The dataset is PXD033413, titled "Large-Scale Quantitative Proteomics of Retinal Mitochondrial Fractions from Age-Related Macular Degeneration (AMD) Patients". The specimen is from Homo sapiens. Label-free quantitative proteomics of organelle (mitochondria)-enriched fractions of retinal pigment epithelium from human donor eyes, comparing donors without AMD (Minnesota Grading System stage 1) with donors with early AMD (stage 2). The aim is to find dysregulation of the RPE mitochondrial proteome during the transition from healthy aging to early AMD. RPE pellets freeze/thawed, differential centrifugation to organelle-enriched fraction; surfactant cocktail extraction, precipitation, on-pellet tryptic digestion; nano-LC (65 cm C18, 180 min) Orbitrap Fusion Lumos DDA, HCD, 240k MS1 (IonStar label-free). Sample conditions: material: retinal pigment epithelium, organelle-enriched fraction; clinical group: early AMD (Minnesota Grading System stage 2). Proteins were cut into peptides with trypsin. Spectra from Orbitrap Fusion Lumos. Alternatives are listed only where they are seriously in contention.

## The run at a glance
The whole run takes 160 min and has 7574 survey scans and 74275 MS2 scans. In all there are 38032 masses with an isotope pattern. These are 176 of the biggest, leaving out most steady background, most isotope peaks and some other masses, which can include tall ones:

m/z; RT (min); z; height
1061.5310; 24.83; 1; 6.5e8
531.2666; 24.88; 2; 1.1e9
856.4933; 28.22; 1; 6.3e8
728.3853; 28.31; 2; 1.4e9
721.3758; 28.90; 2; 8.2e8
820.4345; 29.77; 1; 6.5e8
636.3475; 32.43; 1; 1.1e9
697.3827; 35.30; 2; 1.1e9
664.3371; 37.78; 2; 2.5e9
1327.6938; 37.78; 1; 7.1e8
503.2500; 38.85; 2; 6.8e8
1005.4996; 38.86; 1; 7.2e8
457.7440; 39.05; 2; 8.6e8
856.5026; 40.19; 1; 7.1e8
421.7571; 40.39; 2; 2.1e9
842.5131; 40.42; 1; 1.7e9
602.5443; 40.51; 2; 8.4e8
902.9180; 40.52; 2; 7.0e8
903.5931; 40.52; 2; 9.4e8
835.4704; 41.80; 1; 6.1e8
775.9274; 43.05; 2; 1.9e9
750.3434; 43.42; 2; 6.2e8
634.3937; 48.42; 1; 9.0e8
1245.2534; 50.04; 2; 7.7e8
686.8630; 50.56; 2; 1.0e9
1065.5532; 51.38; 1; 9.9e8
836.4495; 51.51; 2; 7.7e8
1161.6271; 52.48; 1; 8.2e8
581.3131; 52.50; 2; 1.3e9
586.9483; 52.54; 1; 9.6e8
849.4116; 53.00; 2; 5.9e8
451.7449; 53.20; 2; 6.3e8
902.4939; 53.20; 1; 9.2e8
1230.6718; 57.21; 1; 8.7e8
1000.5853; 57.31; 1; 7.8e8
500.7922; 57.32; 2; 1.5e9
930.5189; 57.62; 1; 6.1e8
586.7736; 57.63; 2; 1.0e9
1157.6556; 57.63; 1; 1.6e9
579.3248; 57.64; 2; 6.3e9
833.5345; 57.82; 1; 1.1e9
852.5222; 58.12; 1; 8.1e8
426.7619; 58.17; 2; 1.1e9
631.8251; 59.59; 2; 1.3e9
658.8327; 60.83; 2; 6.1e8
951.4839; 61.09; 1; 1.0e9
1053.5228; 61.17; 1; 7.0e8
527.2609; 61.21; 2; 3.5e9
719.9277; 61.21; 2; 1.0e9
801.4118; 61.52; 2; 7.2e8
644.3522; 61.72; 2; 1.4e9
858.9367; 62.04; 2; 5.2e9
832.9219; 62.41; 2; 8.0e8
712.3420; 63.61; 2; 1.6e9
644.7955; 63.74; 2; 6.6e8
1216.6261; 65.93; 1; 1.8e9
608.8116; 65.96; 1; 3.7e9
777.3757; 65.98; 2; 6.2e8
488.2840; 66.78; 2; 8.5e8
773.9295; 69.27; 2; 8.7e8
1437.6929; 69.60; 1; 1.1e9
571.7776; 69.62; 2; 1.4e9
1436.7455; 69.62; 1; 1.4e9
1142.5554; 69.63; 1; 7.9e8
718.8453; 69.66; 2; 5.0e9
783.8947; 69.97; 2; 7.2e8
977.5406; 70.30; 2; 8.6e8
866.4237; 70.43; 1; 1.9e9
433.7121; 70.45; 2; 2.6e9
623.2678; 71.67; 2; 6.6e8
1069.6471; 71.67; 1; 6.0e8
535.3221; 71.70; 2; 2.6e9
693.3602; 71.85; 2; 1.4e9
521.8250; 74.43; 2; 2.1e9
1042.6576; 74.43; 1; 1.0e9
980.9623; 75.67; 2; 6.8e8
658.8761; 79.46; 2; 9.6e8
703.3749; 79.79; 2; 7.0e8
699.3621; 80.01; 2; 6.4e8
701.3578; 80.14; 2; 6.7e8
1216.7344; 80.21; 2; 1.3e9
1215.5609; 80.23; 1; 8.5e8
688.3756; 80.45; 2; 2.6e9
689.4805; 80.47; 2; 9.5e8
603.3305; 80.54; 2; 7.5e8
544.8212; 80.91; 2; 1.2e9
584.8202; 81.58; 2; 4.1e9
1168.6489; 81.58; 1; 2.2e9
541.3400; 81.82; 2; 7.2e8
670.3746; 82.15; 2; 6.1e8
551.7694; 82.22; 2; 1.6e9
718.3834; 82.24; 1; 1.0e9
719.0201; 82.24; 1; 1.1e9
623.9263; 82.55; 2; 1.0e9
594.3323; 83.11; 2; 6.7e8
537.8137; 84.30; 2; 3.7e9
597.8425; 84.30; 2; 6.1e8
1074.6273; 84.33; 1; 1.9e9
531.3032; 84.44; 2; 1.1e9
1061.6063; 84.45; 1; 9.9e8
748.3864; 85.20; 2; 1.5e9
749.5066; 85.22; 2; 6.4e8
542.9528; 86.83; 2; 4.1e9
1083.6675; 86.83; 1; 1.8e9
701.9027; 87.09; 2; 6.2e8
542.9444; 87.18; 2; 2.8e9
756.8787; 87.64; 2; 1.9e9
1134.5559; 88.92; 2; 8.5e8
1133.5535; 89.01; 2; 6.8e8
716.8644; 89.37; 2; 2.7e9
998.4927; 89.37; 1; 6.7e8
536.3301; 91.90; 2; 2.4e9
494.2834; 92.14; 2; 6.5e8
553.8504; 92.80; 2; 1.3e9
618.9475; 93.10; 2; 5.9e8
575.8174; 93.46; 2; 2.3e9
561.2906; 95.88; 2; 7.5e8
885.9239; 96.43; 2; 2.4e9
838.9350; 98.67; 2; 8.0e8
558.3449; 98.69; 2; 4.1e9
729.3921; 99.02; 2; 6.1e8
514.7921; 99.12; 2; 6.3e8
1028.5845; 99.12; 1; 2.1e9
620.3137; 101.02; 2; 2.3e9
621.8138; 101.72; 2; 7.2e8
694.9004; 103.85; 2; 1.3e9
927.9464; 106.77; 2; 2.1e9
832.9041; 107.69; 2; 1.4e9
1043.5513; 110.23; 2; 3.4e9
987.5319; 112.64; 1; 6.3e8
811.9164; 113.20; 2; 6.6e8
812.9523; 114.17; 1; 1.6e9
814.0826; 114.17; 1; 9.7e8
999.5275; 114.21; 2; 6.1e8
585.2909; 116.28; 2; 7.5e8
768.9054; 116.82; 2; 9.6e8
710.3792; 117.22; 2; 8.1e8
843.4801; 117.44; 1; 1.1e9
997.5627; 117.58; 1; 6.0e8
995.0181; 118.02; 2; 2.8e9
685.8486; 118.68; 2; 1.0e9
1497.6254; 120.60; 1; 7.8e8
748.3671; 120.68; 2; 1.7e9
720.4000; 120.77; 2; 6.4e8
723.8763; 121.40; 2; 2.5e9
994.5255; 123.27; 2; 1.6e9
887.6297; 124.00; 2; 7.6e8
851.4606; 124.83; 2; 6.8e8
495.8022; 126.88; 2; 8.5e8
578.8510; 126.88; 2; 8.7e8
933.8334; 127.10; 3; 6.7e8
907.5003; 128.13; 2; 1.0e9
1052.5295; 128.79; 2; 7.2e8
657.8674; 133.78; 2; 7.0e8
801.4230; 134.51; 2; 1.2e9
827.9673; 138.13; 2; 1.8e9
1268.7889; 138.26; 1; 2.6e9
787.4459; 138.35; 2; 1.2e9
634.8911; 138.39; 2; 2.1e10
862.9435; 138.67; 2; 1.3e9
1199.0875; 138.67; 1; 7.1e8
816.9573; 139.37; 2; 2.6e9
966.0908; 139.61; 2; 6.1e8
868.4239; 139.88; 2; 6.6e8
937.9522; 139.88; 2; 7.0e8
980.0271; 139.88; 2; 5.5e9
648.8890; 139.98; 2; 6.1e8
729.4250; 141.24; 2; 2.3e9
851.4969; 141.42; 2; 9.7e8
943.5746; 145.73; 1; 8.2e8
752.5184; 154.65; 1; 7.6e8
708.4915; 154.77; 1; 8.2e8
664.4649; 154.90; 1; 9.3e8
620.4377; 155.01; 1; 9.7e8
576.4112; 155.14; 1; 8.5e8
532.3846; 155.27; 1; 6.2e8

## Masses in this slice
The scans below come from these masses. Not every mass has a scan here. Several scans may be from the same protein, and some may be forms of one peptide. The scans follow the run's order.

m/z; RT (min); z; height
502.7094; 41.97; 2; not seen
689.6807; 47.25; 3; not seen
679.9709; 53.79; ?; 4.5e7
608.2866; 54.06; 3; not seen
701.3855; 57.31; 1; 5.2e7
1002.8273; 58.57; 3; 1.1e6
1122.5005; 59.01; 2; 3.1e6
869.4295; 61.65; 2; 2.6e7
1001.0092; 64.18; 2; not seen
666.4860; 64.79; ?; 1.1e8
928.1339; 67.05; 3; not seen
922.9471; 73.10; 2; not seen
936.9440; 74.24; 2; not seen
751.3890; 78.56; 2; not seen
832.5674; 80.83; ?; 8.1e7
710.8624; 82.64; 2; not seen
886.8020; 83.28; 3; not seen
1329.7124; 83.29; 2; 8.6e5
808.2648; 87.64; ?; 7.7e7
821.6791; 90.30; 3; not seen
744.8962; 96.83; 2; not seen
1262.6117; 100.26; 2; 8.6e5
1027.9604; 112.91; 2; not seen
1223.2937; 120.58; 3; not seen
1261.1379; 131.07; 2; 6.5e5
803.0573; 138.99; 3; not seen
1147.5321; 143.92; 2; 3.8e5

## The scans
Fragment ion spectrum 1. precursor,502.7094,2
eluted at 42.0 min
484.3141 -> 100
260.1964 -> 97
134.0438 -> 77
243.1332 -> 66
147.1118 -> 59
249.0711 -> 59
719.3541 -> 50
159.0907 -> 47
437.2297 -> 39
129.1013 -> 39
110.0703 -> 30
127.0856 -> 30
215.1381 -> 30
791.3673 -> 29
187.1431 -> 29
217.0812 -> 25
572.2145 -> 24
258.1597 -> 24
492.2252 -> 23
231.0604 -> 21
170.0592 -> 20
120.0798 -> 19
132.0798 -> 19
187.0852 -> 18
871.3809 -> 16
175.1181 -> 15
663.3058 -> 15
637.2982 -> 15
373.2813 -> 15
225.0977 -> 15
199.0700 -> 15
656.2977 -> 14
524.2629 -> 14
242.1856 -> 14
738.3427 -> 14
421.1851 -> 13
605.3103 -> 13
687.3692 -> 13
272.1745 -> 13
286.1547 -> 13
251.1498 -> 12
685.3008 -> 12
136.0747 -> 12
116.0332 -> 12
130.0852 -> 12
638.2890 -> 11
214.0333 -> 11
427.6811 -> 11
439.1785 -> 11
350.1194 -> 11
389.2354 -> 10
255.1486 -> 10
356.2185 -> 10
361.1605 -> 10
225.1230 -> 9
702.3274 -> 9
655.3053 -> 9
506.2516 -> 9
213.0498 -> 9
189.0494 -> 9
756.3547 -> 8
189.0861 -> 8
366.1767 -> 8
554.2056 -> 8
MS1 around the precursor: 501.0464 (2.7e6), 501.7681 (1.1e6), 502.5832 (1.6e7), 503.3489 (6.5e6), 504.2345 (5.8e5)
Peak identities:
y1 134.0438
y2 249.0711
y3 350.1194
b3 437.2297
b4 524.2629
b5 655.3053
b6 756.3547
b7 871.3809
y1-H2O 116.0332
y2-H2O 231.0604
b4-H2O 506.2516
b5-H2O 637.2982
b6-H2O 738.3427
a2 272.1745
H immonium 110.0703
W immonium 159.0907
Match: WLHSMTDD
Probability: 0.98
Alternative assignments: nothing close
Source protein: NADH dehydrogenase [ubiquinone] 1 alpha subcomplex subunit 12 (NDUFA12, Q9UI09)

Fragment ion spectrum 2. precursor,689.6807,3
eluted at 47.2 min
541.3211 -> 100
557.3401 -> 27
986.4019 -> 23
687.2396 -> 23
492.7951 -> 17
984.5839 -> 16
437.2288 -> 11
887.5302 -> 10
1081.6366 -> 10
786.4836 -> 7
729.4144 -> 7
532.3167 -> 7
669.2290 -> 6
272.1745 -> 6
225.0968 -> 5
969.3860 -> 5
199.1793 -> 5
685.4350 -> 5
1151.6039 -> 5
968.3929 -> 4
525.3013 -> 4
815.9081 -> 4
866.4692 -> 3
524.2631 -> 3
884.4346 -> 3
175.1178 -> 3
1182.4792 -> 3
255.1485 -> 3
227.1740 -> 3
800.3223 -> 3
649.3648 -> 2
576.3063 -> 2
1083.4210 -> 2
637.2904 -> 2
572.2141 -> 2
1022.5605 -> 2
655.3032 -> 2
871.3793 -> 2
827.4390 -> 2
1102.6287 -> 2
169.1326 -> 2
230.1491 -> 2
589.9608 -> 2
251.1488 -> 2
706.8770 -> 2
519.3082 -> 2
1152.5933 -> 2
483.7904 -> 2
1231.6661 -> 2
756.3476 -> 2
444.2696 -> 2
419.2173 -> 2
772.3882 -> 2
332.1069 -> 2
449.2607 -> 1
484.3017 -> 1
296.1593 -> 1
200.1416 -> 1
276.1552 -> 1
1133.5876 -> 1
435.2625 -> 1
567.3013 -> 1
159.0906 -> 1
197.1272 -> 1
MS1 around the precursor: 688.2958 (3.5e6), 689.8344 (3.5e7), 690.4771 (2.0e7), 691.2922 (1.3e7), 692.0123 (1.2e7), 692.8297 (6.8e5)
Compared with scan 1, this peptide measures about 1062.62 Da heavier. Recurring here: scan 1's b3, b4, b5, b6 and b7.
Peak identities:
y1 175.1178
y5 557.3401
y6 685.4350
y7 786.4836
y8 887.5302
y8²⁺ 444.2696
y9 984.5839
y9²⁺ 492.7951
y10 1081.6366
y10²⁺ 541.3211
y13²⁺ 706.8770
y14²⁺ 772.3882
y15²⁺ 815.9081
y16²⁺ 884.4346
y16³⁺ 589.9608
b3 437.2288
b4 524.2631
b5 655.3032
b6 756.3476
b7 871.3793
b8 986.4019
y8-H2O²⁺ 435.2625
y9-H2O²⁺ 483.7904
y10-H2O²⁺ 532.3167
b3-H2O 419.2173
b5-H2O 637.2904
b8-H2O 968.3929
a2 272.1745
internal HS 225.0968
internal TK 230.1491
internal LH 251.1488
internal PPT 296.1593
internal TDD 332.1069
internal PPTTK 525.3013
W immonium 159.0906
Match: WLHSMTDDPPTTKPLTAR
Probability: 0.99
Alternative assignments: nothing close
Source protein: NADH dehydrogenase [ubiquinone] 1 alpha subcomplex subunit 12 (NDUFA12, Q9UI09)
Apparently also in the isolation window: LIEGVHPGSLVEK, 2+, precursor 689.39. Ions: b2 227.1740, y2 276.1552, b6 649.3648, y7 729.4144, y8 866.4692, y10 1022.5605, b11 1102.6287, y11 1151.6039, b12 1231.6661

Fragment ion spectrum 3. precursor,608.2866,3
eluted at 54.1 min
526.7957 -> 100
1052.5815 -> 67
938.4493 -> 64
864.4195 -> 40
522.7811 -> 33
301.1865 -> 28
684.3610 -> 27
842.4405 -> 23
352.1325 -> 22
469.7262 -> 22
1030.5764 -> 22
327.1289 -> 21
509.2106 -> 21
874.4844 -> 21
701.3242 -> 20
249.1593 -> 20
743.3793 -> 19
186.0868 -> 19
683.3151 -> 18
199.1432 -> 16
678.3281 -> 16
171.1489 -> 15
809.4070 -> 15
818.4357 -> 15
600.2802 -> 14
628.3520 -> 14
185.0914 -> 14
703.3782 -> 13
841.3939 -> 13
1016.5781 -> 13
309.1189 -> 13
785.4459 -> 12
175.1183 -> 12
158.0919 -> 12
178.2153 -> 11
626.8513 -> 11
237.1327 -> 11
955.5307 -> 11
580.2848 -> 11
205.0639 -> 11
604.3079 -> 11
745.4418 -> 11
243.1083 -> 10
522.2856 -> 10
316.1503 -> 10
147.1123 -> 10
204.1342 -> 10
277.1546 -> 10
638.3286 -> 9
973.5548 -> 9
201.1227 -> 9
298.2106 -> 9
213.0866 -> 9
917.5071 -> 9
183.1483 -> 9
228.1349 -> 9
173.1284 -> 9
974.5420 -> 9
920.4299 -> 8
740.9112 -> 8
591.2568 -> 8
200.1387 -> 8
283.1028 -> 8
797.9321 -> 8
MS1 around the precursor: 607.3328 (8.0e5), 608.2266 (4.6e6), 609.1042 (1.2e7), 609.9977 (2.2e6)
Peak identities:
y1 147.1123
y6 678.3281
y7 841.3939
y8 938.4493
y8²⁺ 469.7262
b2 237.1327
b5 600.2802
b6 701.3242
y8-H2O 920.4299
b6-H2O 683.3151
Match: VHTDFTPSPYDTDSLK
Probability: 0.90
Alternative assignments: nothing close
Source protein: SAM and SH3 domain-containing protein 1 (SASH1, O94885) (or a close relative)
Apparently also in the isolation window: ETNLDSLPLVDTHSKR, 3+, precursor 608.99. Ions: y1 175.1183, y5 628.3520, y6 743.3793, y8 955.5307, y9 1052.5815

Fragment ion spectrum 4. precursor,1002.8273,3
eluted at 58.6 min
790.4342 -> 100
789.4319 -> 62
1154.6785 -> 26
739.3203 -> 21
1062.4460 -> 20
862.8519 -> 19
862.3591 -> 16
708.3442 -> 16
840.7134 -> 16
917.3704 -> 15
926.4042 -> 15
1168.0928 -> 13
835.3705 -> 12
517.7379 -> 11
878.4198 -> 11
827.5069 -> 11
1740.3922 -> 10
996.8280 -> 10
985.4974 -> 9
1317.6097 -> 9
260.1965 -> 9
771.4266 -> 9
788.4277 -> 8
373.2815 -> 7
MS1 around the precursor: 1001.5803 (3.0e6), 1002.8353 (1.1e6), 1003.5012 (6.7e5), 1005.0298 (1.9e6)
Peak identities:
y2 260.1965
y3 373.2815
y10 1154.6785
b6 708.3442
b9 1062.4460
b12²⁺ 739.3203
b14²⁺ 862.3591
b15²⁺ 926.4042
parent-NH3³⁺ 996.8280
Match: RGHIEDC[Carbamidomethyl]GHWTQMDKPTEVNQILIK picked at isotope +1
Probability: 0.90
Alternative assignments: nothing close
Source protein: Bifunctional epoxide hydrolase 2 (EPHX2, P34913)

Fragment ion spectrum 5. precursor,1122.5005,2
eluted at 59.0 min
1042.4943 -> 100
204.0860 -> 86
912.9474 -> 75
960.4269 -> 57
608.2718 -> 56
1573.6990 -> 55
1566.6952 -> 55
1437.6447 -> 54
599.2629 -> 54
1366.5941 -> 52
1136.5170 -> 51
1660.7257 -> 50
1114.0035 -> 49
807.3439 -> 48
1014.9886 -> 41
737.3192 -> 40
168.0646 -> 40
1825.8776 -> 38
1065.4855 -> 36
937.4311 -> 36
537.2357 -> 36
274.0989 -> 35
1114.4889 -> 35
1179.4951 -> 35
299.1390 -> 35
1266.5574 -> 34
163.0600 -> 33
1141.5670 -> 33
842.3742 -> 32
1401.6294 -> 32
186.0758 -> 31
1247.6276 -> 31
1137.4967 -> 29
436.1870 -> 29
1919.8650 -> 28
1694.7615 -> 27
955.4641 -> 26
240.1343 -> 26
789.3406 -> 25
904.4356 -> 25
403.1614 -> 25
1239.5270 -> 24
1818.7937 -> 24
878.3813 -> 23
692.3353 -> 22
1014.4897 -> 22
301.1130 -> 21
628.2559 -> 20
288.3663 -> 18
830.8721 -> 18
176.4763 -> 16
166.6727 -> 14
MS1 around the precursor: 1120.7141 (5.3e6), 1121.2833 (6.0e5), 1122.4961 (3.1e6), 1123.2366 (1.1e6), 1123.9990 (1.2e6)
Peak identities:
y3 436.1870
y4 537.2357
y5 608.2718
y6 737.3192
y8 937.4311
y9 1065.4855
y10 1136.5170
y12 1366.5941
y13 1437.6447
y14 1566.6952
y15 1694.7615
b3 274.0989
b7 807.3439
b8 878.3813
b11 1179.4951
b4-H2O 403.1614
b7-H2O 789.3406
parent-NH3²⁺ 1114.0035
Match: DASFEKEATEAQSLEATC[Carbamidomethyl]EK
Probability: 0.99
Alternative assignments: nothing close
Source protein: Melanoma inhibitory activity protein 2 (MIA2, Q96PC5)

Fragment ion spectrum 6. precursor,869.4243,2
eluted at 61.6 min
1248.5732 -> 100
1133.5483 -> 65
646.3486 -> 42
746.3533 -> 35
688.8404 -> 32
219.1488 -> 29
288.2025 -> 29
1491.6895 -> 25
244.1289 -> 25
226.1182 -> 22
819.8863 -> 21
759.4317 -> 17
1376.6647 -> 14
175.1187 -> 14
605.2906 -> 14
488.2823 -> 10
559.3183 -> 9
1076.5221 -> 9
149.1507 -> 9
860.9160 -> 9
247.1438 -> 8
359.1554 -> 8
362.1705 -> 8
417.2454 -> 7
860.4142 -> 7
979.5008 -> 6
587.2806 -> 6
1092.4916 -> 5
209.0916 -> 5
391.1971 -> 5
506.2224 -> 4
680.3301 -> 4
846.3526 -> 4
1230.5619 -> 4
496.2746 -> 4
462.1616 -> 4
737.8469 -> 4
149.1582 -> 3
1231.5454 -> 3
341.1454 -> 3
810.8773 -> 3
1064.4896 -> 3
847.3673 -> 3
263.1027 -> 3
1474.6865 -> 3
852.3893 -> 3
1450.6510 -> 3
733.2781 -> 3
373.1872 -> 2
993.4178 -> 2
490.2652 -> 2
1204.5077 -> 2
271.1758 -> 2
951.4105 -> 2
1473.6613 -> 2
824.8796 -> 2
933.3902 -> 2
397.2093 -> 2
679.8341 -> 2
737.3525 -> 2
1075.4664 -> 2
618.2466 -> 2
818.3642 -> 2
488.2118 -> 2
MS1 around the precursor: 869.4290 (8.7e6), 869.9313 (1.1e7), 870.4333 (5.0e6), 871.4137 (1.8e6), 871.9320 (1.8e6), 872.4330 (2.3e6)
Peak identities:
y1 175.1187
y2 288.2025
y3 417.2454
y4 488.2823
y5 559.3183
y6 646.3486
y7 759.4317
y9 979.5008
y10 1076.5221
y11 1133.5483
y12 1248.5732
y13 1376.6647
y13²⁺ 688.8404
y14 1491.6895
y14²⁺ 746.3533
y15²⁺ 819.8863
b2 247.1438
b3 362.1705
b4 490.2652
b5 605.2906
b10 1092.4916
b14 1450.6510
y2-NH3 271.1758
y12-H2O 1230.5619
y12-NH3 1231.5454
y13-H2O²⁺ 679.8341
y13-NH3²⁺ 680.3301
y14-H2O 1473.6613
y14-NH3 1474.6865
y14-H2O²⁺ 737.3525
y14-NH3²⁺ 737.8469
y15-H2O²⁺ 810.8773
b5-H2O 587.2806
b10-NH3 1075.4664
a2 219.1488
parent-H2O²⁺ 860.4142
parent-NH3²⁺ 860.9160
internal DK 244.1289
internal FD 263.1027
internal DKD 359.1554
internal FDK 391.1971
internal FDKD 506.2224
Match: VFDKDGN[Ammonia-loss]GYISAAELR
Probability: 0.75
Alternative assignments: anything else (confidence 0.25)
Source protein: Calmodulin-1 (CALM1, P0DP23), if the peptide is right

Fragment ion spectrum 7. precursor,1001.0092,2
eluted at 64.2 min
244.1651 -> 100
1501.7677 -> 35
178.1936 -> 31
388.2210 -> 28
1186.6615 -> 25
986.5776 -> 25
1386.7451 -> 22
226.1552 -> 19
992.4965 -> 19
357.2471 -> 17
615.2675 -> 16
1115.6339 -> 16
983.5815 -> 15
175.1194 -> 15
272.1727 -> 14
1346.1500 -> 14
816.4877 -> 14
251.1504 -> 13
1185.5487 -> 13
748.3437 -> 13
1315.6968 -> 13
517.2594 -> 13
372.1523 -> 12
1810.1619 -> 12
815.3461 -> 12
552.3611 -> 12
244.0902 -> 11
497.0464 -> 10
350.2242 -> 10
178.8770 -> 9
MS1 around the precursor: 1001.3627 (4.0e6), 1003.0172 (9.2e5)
Peak identities:
y2 244.1651
y3 357.2471
y8 816.4877
y10 986.5776
y11 1115.6339
y12 1186.6615
y13 1315.6968
y14 1386.7451
y15 1501.7677
b2 244.0902
b3 372.1523
b5 615.2675
b7 815.3461
b11 1185.5487
y2-H2O 226.1552
parent-NH3²⁺ 992.4965
Match: DQQKDAEAEGLSGTTLLPK
Probability: 0.99
Alternative assignments: nothing close
Source protein: Prenylated Rab acceptor protein 1 (RABAC1, Q9UI14)

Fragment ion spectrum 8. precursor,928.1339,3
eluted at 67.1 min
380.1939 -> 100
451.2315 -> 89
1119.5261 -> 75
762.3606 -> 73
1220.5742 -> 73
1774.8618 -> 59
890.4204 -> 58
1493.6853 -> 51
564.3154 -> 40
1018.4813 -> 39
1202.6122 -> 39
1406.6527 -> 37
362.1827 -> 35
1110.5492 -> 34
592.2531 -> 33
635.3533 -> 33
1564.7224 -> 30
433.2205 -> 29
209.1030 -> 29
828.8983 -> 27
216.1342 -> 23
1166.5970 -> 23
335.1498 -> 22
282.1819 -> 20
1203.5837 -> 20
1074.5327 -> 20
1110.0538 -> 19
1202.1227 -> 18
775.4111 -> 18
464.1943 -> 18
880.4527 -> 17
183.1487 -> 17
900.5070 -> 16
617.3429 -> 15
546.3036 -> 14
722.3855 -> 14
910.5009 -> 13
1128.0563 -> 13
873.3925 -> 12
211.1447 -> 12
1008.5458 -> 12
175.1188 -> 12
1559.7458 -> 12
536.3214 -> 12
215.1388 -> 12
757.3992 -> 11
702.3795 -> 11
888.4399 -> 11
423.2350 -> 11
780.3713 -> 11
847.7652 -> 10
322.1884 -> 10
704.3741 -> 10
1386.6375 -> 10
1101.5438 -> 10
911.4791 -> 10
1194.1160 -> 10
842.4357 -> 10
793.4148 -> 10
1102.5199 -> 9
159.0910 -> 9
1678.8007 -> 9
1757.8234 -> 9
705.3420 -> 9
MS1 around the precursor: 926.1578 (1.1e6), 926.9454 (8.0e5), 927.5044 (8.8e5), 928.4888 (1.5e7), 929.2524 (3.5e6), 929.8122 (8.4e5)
Peak identities:
y1 175.1188
y2 335.1498
y3 464.1943
y4 592.2531
y5 705.3420
y6 762.3606
y7 890.4204
y8 1018.4813
y9 1119.5261
y10 1220.5742
y11 1406.6527
y12 1493.6853
y13 1564.7224
y15 1774.8618
y19²⁺ 1074.5327
y20²⁺ 1110.0538
y21²⁺ 1166.5970
y22²⁺ 1202.1227
b3 380.1939
b4 451.2315
b5 564.3154
b6 635.3533
b7 722.3855
b9 880.4527
b10 1008.5458
y7-NH3 873.3925
y15-NH3 1757.8234
y20-NH3²⁺ 1101.5438
b3-H2O 362.1827
b4-H2O 433.2205
b5-H2O 546.3036
b6-H2O 617.3429
b7-H2O 704.3741
b8-H2O 775.4111
a2 215.1388
a4 423.2350
a5 536.3214
internal PL-CO 183.1487
internal HA 209.1030
internal PL 211.1447
internal SK 216.1342
internal PLA 282.1819
internal IHA 322.1884
W immonium 159.0910
y20²⁺+i 1110.5492
Match: EIHALASASKPLASWTTQQGIQEC[Carbamidomethyl]R
Probability: 0.99
Alternative assignments: nothing close
Source protein: Peroxisomal acyl-coenzyme A oxidase 3 (ACOX3, O15254)

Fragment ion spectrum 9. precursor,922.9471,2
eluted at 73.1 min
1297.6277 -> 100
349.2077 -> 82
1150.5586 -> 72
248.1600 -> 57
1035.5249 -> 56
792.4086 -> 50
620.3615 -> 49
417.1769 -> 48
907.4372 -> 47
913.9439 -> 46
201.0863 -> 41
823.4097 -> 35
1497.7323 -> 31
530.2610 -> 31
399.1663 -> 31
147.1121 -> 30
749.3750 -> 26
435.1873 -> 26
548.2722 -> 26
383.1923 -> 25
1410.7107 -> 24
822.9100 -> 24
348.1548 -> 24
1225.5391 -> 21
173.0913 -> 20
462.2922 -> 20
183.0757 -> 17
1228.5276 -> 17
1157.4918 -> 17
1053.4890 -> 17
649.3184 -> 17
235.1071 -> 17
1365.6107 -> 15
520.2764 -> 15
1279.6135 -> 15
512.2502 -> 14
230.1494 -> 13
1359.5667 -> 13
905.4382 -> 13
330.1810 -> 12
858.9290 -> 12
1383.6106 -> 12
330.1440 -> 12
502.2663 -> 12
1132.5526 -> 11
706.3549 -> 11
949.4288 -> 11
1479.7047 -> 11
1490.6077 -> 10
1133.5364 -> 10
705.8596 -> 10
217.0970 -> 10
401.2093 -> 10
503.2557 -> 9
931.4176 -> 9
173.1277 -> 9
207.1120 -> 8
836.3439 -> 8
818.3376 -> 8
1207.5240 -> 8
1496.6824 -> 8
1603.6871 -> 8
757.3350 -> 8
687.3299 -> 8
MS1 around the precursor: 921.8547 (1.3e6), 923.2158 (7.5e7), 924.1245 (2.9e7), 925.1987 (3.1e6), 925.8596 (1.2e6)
Peak identities:
y1 147.1121
y2 248.1600
y3 349.2077
y4 462.2922
y6 620.3615
y8 792.4086
y9 907.4372
y10 1035.5249
y11 1150.5586
y12 1297.6277
y12²⁺ 649.3184
y13 1410.7107
y13²⁺ 705.8596
y14 1497.7323
y14²⁺ 749.3750
y15²⁺ 822.9100
b2 201.0863
b3 348.1548
b4 435.1873
b5 548.2722
b9 1053.4890
b11 1225.5391
b13 1383.6106
b14 1496.6824
y2-H2O 230.1494
y11-H2O 1132.5526
y11-NH3 1133.5364
y12-H2O 1279.6135
b2-H2O 183.0757
b3-H2O 330.1440
b4-H2O 417.1769
b5-H2O 530.2610
b11-H2O 1207.5240
a2 173.0913
a5 520.2764
parent-H2O²⁺ 913.9439
internal FS-CO 207.1120
internal FS-H2O 217.0970
internal FS 235.1071
y13²⁺+i 706.3549
y15²⁺+i 823.4097
Match: EAFSLFDKDGDGTITTK
Probability: 0.99
Alternative assignments: nothing close
Source protein: Calmodulin-1 (CALM1, P0DP23)

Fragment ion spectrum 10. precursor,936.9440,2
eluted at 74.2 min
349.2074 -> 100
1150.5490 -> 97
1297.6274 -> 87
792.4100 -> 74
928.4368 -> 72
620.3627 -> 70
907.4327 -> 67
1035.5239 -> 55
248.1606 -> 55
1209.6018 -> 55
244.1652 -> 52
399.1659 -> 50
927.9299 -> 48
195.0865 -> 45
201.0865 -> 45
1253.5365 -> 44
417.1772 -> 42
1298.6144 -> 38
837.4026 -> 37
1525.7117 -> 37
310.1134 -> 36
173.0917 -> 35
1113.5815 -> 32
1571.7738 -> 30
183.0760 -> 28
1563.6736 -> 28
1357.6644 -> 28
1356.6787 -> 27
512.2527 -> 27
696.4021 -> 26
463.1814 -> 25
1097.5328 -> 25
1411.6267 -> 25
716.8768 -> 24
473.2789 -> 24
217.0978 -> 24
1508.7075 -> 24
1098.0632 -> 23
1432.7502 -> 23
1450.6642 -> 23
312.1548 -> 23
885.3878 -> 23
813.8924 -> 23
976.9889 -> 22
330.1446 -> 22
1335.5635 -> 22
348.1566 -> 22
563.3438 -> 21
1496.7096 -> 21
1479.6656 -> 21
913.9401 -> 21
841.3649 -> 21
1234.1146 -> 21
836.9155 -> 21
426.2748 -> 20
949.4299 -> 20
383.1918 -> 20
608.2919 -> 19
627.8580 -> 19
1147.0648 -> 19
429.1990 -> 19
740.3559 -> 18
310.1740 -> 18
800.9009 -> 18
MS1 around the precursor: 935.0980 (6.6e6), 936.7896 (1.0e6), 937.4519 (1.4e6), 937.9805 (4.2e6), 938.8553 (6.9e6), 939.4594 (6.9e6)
Compared with scan 9, the neutral mass is about 27.99 Da heavier. Recurring here: that scan's y2, y3, y6, y8, y9, y10, y11 and y12. Moved by the same mass, divided by the ion's charge: that scan's b4 to 463.1814, b11 to 1253.5365, b13 to 1411.6267, y14 to 1525.7117, y15²⁺ to 836.9155.
Peak identities:
y2 248.1606
y3 349.2074
y5 563.3438
y6 620.3627
y8 792.4100
y9 907.4327
y10 1035.5239
y11 1150.5490
y12 1297.6274
y14 1525.7117
y15²⁺ 836.9155
b2 201.0865
b3 348.1566
b4 463.1814
b11 1253.5365
b13 1411.6267
y14-NH3 1508.7075
b2-H2O 183.0760
b3-H2O 330.1446
b8-NH3 949.4299
a2 173.0917
parent-H2O²⁺ 927.9299
parent-NH3²⁺ 928.4368
Match: EAFS[Formyl]LFDKDGDGTITTK
Probability: 0.85
Alternative assignments: anything else (confidence 0.15)
Source protein: Calmodulin-1 (CALM1, P0DP23)

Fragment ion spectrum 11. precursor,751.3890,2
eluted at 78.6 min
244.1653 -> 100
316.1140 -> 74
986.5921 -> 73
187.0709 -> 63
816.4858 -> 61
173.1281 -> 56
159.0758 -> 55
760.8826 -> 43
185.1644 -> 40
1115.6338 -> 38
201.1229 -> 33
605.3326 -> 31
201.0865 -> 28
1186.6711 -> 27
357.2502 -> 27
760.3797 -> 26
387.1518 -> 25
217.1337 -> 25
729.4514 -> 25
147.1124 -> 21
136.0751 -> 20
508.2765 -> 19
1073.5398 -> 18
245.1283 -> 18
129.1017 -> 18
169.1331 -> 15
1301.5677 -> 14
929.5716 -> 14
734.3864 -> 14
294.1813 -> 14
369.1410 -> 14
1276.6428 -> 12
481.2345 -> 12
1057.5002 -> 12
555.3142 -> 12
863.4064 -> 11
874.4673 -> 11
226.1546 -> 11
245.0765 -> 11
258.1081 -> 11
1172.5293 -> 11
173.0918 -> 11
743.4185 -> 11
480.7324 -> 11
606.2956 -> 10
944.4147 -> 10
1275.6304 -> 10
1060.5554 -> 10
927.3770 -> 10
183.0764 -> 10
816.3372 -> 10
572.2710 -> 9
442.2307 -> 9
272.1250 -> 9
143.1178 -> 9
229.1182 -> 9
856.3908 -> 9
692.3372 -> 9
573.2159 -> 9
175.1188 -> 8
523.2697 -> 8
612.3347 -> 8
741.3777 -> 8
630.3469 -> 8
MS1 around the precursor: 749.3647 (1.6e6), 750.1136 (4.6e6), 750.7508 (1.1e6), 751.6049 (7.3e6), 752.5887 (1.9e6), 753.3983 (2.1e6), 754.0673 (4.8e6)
Relative to scan 7, the neutral mass is about 499.24 Da lighter. Shared peaks include scan 7's y2, y3, y8, y10, y11 and y12. Moved by the same mass: scan 7's b7 to 316.1140 (b3 here).
Peak identities:
y1 147.1124
y2 244.1653
y3 357.2502
y7 729.4514
y8 816.4858
y9 929.5716
y10 986.5921
y11 1115.6338
y12 1186.6711
b2 187.0709
b3 316.1140
b4 387.1518
b6 573.2159
y1-H2O 129.1017
y2-H2O 226.1546
b4-H2O 369.1410
a2 159.0758
internal AE-CO 173.0918
internal LS-CO 173.1281
internal AE-H2O 183.0764
internal AE 201.0865
internal LS 201.1229
internal AEG 258.1081
internal AEA 272.1250
Match: DAEAEGLSGTTLLPK
Probability: 0.99
Alternative assignments: nothing close
Source protein: Prenylated Rab acceptor protein 1 (RABAC1, Q9UI14)

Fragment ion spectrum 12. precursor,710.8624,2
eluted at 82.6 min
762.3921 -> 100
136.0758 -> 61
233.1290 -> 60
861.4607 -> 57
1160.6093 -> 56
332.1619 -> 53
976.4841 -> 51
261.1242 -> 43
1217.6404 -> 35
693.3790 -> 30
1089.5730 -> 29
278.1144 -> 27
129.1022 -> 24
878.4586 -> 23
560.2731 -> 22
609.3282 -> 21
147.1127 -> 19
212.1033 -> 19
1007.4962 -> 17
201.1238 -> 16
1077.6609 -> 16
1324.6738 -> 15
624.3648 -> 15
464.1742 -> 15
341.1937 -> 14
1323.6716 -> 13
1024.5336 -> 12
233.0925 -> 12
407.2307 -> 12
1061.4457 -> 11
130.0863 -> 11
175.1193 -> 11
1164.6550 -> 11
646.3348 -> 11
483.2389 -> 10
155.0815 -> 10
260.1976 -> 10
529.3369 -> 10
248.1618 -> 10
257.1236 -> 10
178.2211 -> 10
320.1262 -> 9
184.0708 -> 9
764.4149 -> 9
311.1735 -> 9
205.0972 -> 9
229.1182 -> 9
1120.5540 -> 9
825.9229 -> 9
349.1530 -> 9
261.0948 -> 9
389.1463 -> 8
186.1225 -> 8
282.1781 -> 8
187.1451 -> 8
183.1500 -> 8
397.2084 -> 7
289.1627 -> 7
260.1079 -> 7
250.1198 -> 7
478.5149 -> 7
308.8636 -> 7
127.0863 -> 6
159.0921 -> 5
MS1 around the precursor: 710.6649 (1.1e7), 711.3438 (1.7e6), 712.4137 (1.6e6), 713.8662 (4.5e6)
Peak identities:
y1 175.1193
y7 762.3921
y8 861.4607
y9 976.4841
y10 1089.5730
y11 1160.6093
y12 1323.6716
b2 261.1242
b3 332.1619
b5 560.2731
a2 233.1290
internal LD-CO 201.1238
internal FG 205.0972
internal PN 212.1033
internal LD 229.1182
internal VPN 311.1735
Y immonium 136.0758
y12+i 1324.6738
Match: PYALDVPNTAFGR
Probability: 0.99
Alternative assignments: nothing close
Source protein: Melanoma inhibitory activity protein 2 (MIA2, Q96PC5)

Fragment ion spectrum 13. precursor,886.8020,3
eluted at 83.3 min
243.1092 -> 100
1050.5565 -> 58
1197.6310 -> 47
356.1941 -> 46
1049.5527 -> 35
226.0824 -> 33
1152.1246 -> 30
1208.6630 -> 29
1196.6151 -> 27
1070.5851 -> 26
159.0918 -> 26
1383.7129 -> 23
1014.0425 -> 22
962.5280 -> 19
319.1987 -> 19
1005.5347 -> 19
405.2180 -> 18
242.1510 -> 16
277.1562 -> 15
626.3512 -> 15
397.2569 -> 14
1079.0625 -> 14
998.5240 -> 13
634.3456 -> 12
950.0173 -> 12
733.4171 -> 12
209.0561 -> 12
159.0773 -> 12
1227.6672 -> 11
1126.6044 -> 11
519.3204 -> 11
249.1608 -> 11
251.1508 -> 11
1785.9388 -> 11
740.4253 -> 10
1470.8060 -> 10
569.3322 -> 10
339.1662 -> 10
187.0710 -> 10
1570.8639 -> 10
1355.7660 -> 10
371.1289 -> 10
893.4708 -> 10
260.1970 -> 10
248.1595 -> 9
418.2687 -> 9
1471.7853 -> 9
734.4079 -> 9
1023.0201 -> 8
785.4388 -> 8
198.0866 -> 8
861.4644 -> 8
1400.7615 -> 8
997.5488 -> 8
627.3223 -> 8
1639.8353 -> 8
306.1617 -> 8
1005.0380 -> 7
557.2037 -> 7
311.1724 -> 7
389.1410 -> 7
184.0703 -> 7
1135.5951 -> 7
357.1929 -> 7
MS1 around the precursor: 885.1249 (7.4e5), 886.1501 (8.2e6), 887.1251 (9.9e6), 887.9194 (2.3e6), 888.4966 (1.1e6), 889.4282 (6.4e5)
Peak identities:
y2 260.1970
y3 397.2569
y6 740.4253
y8 998.5240
y9 1126.6044
y10 1227.6672
y11 1355.7660
y12 1470.8060
y13²⁺ 785.4388
y15 1785.9388
y15²⁺ 893.4708
y16²⁺ 950.0173
y17²⁺ 1014.0425
y18²⁺ 1070.5851
y19²⁺ 1152.1246
y20²⁺ 1208.6630
b2 243.1092
b3 356.1941
y17-H2O²⁺ 1005.0380
y17-NH3²⁺ 1005.5347
b2-NH3 226.0824
b3-NH3 339.1662
internal QI 242.1510
internal IY-CO 249.1608
internal HI 251.1508
internal IY 277.1562
internal QIY 405.2180
Match: NQIYIQLSEVDKTKEELTEHIK
Probability: 0.99
Alternative assignments: nothing close
Source protein: Melanoma inhibitory activity protein 2 (MIA2, Q96PC5) (or a close relative)

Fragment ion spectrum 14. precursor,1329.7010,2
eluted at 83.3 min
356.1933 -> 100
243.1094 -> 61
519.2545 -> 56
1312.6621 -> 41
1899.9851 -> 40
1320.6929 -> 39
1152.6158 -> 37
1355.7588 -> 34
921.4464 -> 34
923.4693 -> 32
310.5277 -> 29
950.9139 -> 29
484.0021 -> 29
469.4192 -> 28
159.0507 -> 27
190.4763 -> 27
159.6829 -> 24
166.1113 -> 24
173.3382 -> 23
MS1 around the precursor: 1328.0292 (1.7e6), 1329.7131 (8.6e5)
The same neutral mass as scan 13, in a different charge state and at about the same time. The peaks in common include scan 13's b2, b3 and y11.
Peak identities:
y11 1355.7588
b2 243.1094
b3 356.1933
b4 519.2545
parent-H2O²⁺ 1320.6929
Match: NQIYIQLSEVDKTKEELTEHIK
Probability: 0.60
Alternative assignments: anything else (confidence 0.40)
Source protein: Melanoma inhibitory activity protein 2 (MIA2, Q96PC5) (or a close relative), if the peptide is right

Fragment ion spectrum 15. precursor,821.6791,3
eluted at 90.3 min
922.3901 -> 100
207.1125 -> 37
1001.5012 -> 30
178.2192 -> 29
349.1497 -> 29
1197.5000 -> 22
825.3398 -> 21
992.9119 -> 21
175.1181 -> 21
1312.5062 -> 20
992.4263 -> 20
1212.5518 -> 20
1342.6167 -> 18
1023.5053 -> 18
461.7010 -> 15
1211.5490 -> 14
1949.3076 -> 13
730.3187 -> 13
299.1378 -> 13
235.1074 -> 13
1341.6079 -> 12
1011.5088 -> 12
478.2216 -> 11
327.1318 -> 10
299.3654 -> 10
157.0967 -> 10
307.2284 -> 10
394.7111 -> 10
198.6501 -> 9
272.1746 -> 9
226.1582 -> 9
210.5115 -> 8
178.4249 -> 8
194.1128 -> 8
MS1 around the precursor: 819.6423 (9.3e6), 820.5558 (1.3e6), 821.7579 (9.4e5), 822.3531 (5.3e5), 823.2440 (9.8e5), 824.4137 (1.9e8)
Peak identities:
y1 175.1181
y4 478.2216
y7 825.3398
y8 922.3901
y8²⁺ 461.7010
y11 1197.5000
y12 1312.5062
y18²⁺ 992.4263
b2 235.1074
b3 349.1497
a2 207.1125
Match: SFNMPSLDKMDGSMPSEMESSR
Probability: 0.90
Alternative assignments: nothing close
Source protein: Melanoma inhibitory activity protein 2 (MIA2, Q96PC5) (or a close relative)

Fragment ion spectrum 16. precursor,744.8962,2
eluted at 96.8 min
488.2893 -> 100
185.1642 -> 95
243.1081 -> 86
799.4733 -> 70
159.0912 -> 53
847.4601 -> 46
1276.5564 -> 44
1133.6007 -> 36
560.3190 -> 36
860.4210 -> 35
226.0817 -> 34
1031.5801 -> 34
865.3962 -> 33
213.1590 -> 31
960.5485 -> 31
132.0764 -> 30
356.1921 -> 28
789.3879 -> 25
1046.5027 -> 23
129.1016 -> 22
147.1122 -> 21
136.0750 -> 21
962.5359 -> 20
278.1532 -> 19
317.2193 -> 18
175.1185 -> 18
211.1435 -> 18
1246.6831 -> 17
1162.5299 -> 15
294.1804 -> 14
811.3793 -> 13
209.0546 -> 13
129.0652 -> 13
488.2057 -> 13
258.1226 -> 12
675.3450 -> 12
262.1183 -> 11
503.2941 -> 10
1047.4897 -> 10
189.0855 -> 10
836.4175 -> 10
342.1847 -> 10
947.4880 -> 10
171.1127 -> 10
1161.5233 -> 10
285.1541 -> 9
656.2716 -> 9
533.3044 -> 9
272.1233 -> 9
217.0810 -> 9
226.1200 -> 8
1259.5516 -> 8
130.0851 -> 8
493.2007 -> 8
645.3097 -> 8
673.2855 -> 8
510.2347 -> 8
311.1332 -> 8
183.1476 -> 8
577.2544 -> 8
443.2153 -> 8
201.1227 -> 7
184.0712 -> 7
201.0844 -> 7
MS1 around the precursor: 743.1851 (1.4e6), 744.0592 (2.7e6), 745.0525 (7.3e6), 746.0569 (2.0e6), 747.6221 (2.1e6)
Peak identities:
y1 147.1122
y2 278.1532
y4 488.2893
y7 799.4733
y8 962.5359
y10 1133.6007
y11 1246.6831
b2 243.1081
b3 356.1921
y1-H2O 129.1016
y1-NH3 130.0851
b2-NH3 226.0817
b5-NH3 510.2347
internal LGN 285.1541
internal PLM 342.1847
Y immonium 136.0750
Match: NQLGNYPTLPLMK
Probability: 0.99
Alternative assignments: nothing close
Source protein: SAM and SH3 domain-containing protein 1 (SASH1, O94885)

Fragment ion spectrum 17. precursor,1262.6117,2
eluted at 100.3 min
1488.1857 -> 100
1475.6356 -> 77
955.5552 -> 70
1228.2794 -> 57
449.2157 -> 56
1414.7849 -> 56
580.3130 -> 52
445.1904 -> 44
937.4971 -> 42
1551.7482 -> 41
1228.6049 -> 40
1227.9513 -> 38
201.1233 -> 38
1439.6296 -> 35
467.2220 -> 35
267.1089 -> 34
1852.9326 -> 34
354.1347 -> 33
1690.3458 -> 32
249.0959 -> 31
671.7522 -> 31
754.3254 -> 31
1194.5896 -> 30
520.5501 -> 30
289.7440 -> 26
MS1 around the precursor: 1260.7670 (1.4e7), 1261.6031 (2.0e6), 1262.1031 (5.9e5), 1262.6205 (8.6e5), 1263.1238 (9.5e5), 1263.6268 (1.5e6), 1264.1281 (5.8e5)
Peak identities:
y8 955.5552
y12 1414.7849
b2 201.1233
b4 445.1904
Match: TVEDIYC[Carbamidomethyl]DNPPHQPVAIELWK
Probability: 0.60
Alternative assignments: anything else (confidence 0.40)
Source protein: NADH dehydrogenase (ubiquinone) complex I, assembly factor 6 (NDUFAF6, Q330K2), if the peptide is right

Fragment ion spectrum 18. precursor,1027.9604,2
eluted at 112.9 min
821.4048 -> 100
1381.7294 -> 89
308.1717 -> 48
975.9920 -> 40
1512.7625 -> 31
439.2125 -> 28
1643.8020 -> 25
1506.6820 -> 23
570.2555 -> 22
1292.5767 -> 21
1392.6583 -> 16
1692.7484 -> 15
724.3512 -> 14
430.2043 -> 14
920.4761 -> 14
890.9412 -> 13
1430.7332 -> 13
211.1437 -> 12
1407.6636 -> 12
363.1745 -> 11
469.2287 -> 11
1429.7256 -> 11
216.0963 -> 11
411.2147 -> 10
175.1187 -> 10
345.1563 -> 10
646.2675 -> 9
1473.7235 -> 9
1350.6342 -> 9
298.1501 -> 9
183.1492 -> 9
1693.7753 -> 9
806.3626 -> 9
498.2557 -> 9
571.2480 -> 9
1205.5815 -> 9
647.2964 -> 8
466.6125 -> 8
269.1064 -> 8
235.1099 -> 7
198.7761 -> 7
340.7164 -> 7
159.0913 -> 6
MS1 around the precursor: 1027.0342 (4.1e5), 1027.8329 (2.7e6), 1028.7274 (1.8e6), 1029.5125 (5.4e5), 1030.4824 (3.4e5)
Peak identities:
y1 175.1187
y3 498.2557
y5 724.3512
y6 821.4048
y7 920.4761
y11 1292.5767
y13 1506.6820
y14 1692.7484
b2 216.0963
b3-H2O 345.1563
b5-H2O 646.2675
internal PPEWH 647.2964
W immonium 159.0913
Match: NTFWDVD[Dehydrated]GSMVPPEWHR
Probability: 0.65
Alternative assignments: NTFWDVDGS[Dehydrated]MVPPEWHR (confidence 0.15); NTFWD[Dehydrated]VDGSMVPPEWHR (confidence 0.05); anything else (confidence 0.15)
Source protein: NADH dehydrogenase [ubiquinone] 1 alpha subcomplex subunit 12 (NDUFA12, Q9UI09)

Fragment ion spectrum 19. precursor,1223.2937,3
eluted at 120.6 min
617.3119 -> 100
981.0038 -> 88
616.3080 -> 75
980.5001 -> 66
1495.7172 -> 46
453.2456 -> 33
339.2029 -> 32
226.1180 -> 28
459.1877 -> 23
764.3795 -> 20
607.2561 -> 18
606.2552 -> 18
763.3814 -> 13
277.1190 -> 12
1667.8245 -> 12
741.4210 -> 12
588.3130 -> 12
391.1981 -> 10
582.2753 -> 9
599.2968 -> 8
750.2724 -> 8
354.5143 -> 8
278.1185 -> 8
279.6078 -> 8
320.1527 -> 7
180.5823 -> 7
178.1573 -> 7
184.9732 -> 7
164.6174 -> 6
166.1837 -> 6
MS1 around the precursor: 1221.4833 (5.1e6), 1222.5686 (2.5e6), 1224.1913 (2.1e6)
Peak identities: no ion series assigned
Match: no confident match

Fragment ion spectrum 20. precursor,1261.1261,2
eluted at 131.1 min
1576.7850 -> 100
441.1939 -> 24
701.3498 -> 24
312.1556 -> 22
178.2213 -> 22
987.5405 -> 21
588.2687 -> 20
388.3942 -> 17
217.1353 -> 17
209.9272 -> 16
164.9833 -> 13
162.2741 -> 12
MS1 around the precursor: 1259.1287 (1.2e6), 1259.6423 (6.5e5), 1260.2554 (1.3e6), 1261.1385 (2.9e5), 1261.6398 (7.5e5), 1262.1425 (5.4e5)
Peak identities:
y8 987.5405
y13 1576.7850
a2 217.1353
internal PVD 312.1556
internal PVDEF 588.2687
internal PVDEFL 701.3498
Match: MLPVDEFLPVMFDKHPVSEYK
Probability: 0.60
Alternative assignments: anything else (confidence 0.40)
Source protein: Procollagen galactosyltransferase 1 (COLGALT1, Q8NBJ5), if the peptide is right

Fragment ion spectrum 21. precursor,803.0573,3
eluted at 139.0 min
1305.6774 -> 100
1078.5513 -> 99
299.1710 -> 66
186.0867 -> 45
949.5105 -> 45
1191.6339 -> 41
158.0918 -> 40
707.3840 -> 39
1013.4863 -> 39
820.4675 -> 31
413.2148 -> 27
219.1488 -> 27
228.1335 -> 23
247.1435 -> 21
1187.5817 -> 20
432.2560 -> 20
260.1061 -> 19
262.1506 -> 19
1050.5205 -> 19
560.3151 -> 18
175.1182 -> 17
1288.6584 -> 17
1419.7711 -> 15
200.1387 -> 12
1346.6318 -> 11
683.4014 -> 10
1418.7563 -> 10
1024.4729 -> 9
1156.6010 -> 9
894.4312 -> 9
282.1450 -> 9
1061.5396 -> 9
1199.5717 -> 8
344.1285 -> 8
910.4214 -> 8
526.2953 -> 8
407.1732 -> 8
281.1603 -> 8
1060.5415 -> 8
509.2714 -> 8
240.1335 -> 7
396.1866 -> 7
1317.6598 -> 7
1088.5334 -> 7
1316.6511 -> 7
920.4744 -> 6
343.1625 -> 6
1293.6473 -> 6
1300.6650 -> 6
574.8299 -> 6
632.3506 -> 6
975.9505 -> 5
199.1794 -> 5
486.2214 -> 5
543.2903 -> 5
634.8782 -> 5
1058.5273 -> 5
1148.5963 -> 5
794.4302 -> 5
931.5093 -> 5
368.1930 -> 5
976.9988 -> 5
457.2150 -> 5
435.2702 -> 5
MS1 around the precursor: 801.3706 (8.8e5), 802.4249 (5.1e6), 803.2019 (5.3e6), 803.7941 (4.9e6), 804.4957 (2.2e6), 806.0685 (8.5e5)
Peak identities:
y1 175.1182
y3 435.2702
y7 894.4312
y9 1050.5205
y10 1187.5817
y11 1300.6650
y15²⁺ 910.4214
y16²⁺ 975.9505
y17²⁺ 1024.4729
b2 247.1435
y1-NH3 158.0918
a2 219.1488
Match: VFLPMDIC[Carbamidomethyl]MLHGVSQEDFLR
Probability: 0.99
Alternative assignments: nothing close
Source protein: NADH dehydrogenase (ubiquinone) complex I, assembly factor 6 (NDUFAF6, Q330K2)
Apparently also in the isolation window: NAINIEELFQGISR, 2+, precursor 802.42. Ions: b2 186.0867, y2 262.1506, b3 299.1710, b4 413.2148, y4 432.2560, b5 526.2953, y5 560.3151, y6 707.3840, y7 820.4675, y8 949.5105, y9 1078.5513, y10 1191.6339, y11 1305.6774, y12 1418.7563

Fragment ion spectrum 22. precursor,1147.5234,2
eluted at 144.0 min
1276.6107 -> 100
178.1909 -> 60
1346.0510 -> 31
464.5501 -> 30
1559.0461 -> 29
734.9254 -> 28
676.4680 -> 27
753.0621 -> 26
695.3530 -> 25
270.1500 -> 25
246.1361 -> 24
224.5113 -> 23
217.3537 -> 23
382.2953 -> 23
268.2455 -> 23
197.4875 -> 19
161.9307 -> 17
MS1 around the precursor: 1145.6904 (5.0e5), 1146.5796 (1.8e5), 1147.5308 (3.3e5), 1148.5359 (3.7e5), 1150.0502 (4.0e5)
Peak identities:
y10 1276.6107
Match: ATFMYEQFPELMNMLWSR
Probability: 0.60
Alternative assignments: anything else (confidence 0.40)
Source protein: Clathrin interactor 1 (CLINT1, Q14677), if the peptide is right

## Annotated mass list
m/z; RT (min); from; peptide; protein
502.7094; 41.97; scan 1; WLHSMTDD; NDUFA12
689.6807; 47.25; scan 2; WLHSMTDDPPTTKPLTAR; NDUFA12
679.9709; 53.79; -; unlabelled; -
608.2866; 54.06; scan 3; VHTDFTPSPYDTDSLK; SASH1 (or a close relative)
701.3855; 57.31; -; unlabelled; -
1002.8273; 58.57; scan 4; RGHIEDC[Carbamidomethyl]GHWTQMDKPTEVNQILIK picked at isotope +1; EPHX2
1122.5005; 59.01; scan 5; DASFEKEATEAQSLEATC[Carbamidomethyl]EK; MIA2
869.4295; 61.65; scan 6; VFDKDGN[Ammonia-loss]GYISAAELR (uncertain); CALM1, if the peptide is right
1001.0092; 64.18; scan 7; DQQKDAEAEGLSGTTLLPK; RABAC1
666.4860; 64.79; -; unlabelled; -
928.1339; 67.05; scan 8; EIHALASASKPLASWTTQQGIQEC[Carbamidomethyl]R; ACOX3
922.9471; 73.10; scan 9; EAFSLFDKDGDGTITTK; CALM1
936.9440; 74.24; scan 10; EAFS[Formyl]LFDKDGDGTITTK; CALM1
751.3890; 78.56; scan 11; DAEAEGLSGTTLLPK; RABAC1
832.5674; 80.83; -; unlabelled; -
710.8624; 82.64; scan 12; PYALDVPNTAFGR; MIA2
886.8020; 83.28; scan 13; NQIYIQLSEVDKTKEELTEHIK; MIA2 (or a close relative)
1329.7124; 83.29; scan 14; NQIYIQLSEVDKTKEELTEHIK (uncertain); MIA2 (or a close relative), if the peptide is right
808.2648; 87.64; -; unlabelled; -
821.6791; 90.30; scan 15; SFNMPSLDKMDGSMPSEMESSR; MIA2 (or a close relative)
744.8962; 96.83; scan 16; NQLGNYPTLPLMK; SASH1
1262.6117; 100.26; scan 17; TVEDIYC[Carbamidomethyl]DNPPHQPVAIELWK (uncertain); NDUFAF6, if the peptide is right
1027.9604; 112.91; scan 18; NTFWDVD[Dehydrated]GSMVPPEWHR (site uncertain); NDUFA12
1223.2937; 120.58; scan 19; unlabelled; -
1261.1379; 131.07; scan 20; MLPVDEFLPVMFDKHPVSEYK (uncertain); COLGALT1, if the peptide is right
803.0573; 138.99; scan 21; VFLPMDIC[Carbamidomethyl]MLHGVSQEDFLR; NDUFAF6
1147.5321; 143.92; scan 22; ATFMYEQFPELMNMLWSR (uncertain); CLINT1, if the peptide is right

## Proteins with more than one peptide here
- Scans 1, 2 and 18: 3 peptides of NADH dehydrogenase [ubiquinone] 1 alpha subcomplex subunit 12 (NDUFA12, Q9UI09). These scans cover residues 72-106 of its 145 residues.
- Scans 3 and 16: 2 peptides of SAM and SH3 domain-containing protein 1 (SASH1, O94885). These scans cover residues 561-576 and 761-773 of its 1247 residues. 1 of the peptides could also come from a close relative.
- Scans 5, 12, 13 and 15: 4 peptides of Melanoma inhibitory activity protein 2 (MIA2, Q96PC5). These scans cover residues 722-741, 942-963, 1110-1122 and 1250-1271 of its 1412 residues. 2 of the peptides could also come from a close relative. Scan 14 may belong here too.
- Scans 7 and 11: 2 peptides of Prenylated Rab acceptor protein 1 (RABAC1, Q9UI14). These scans cover residues 6-24 of its 185 residues.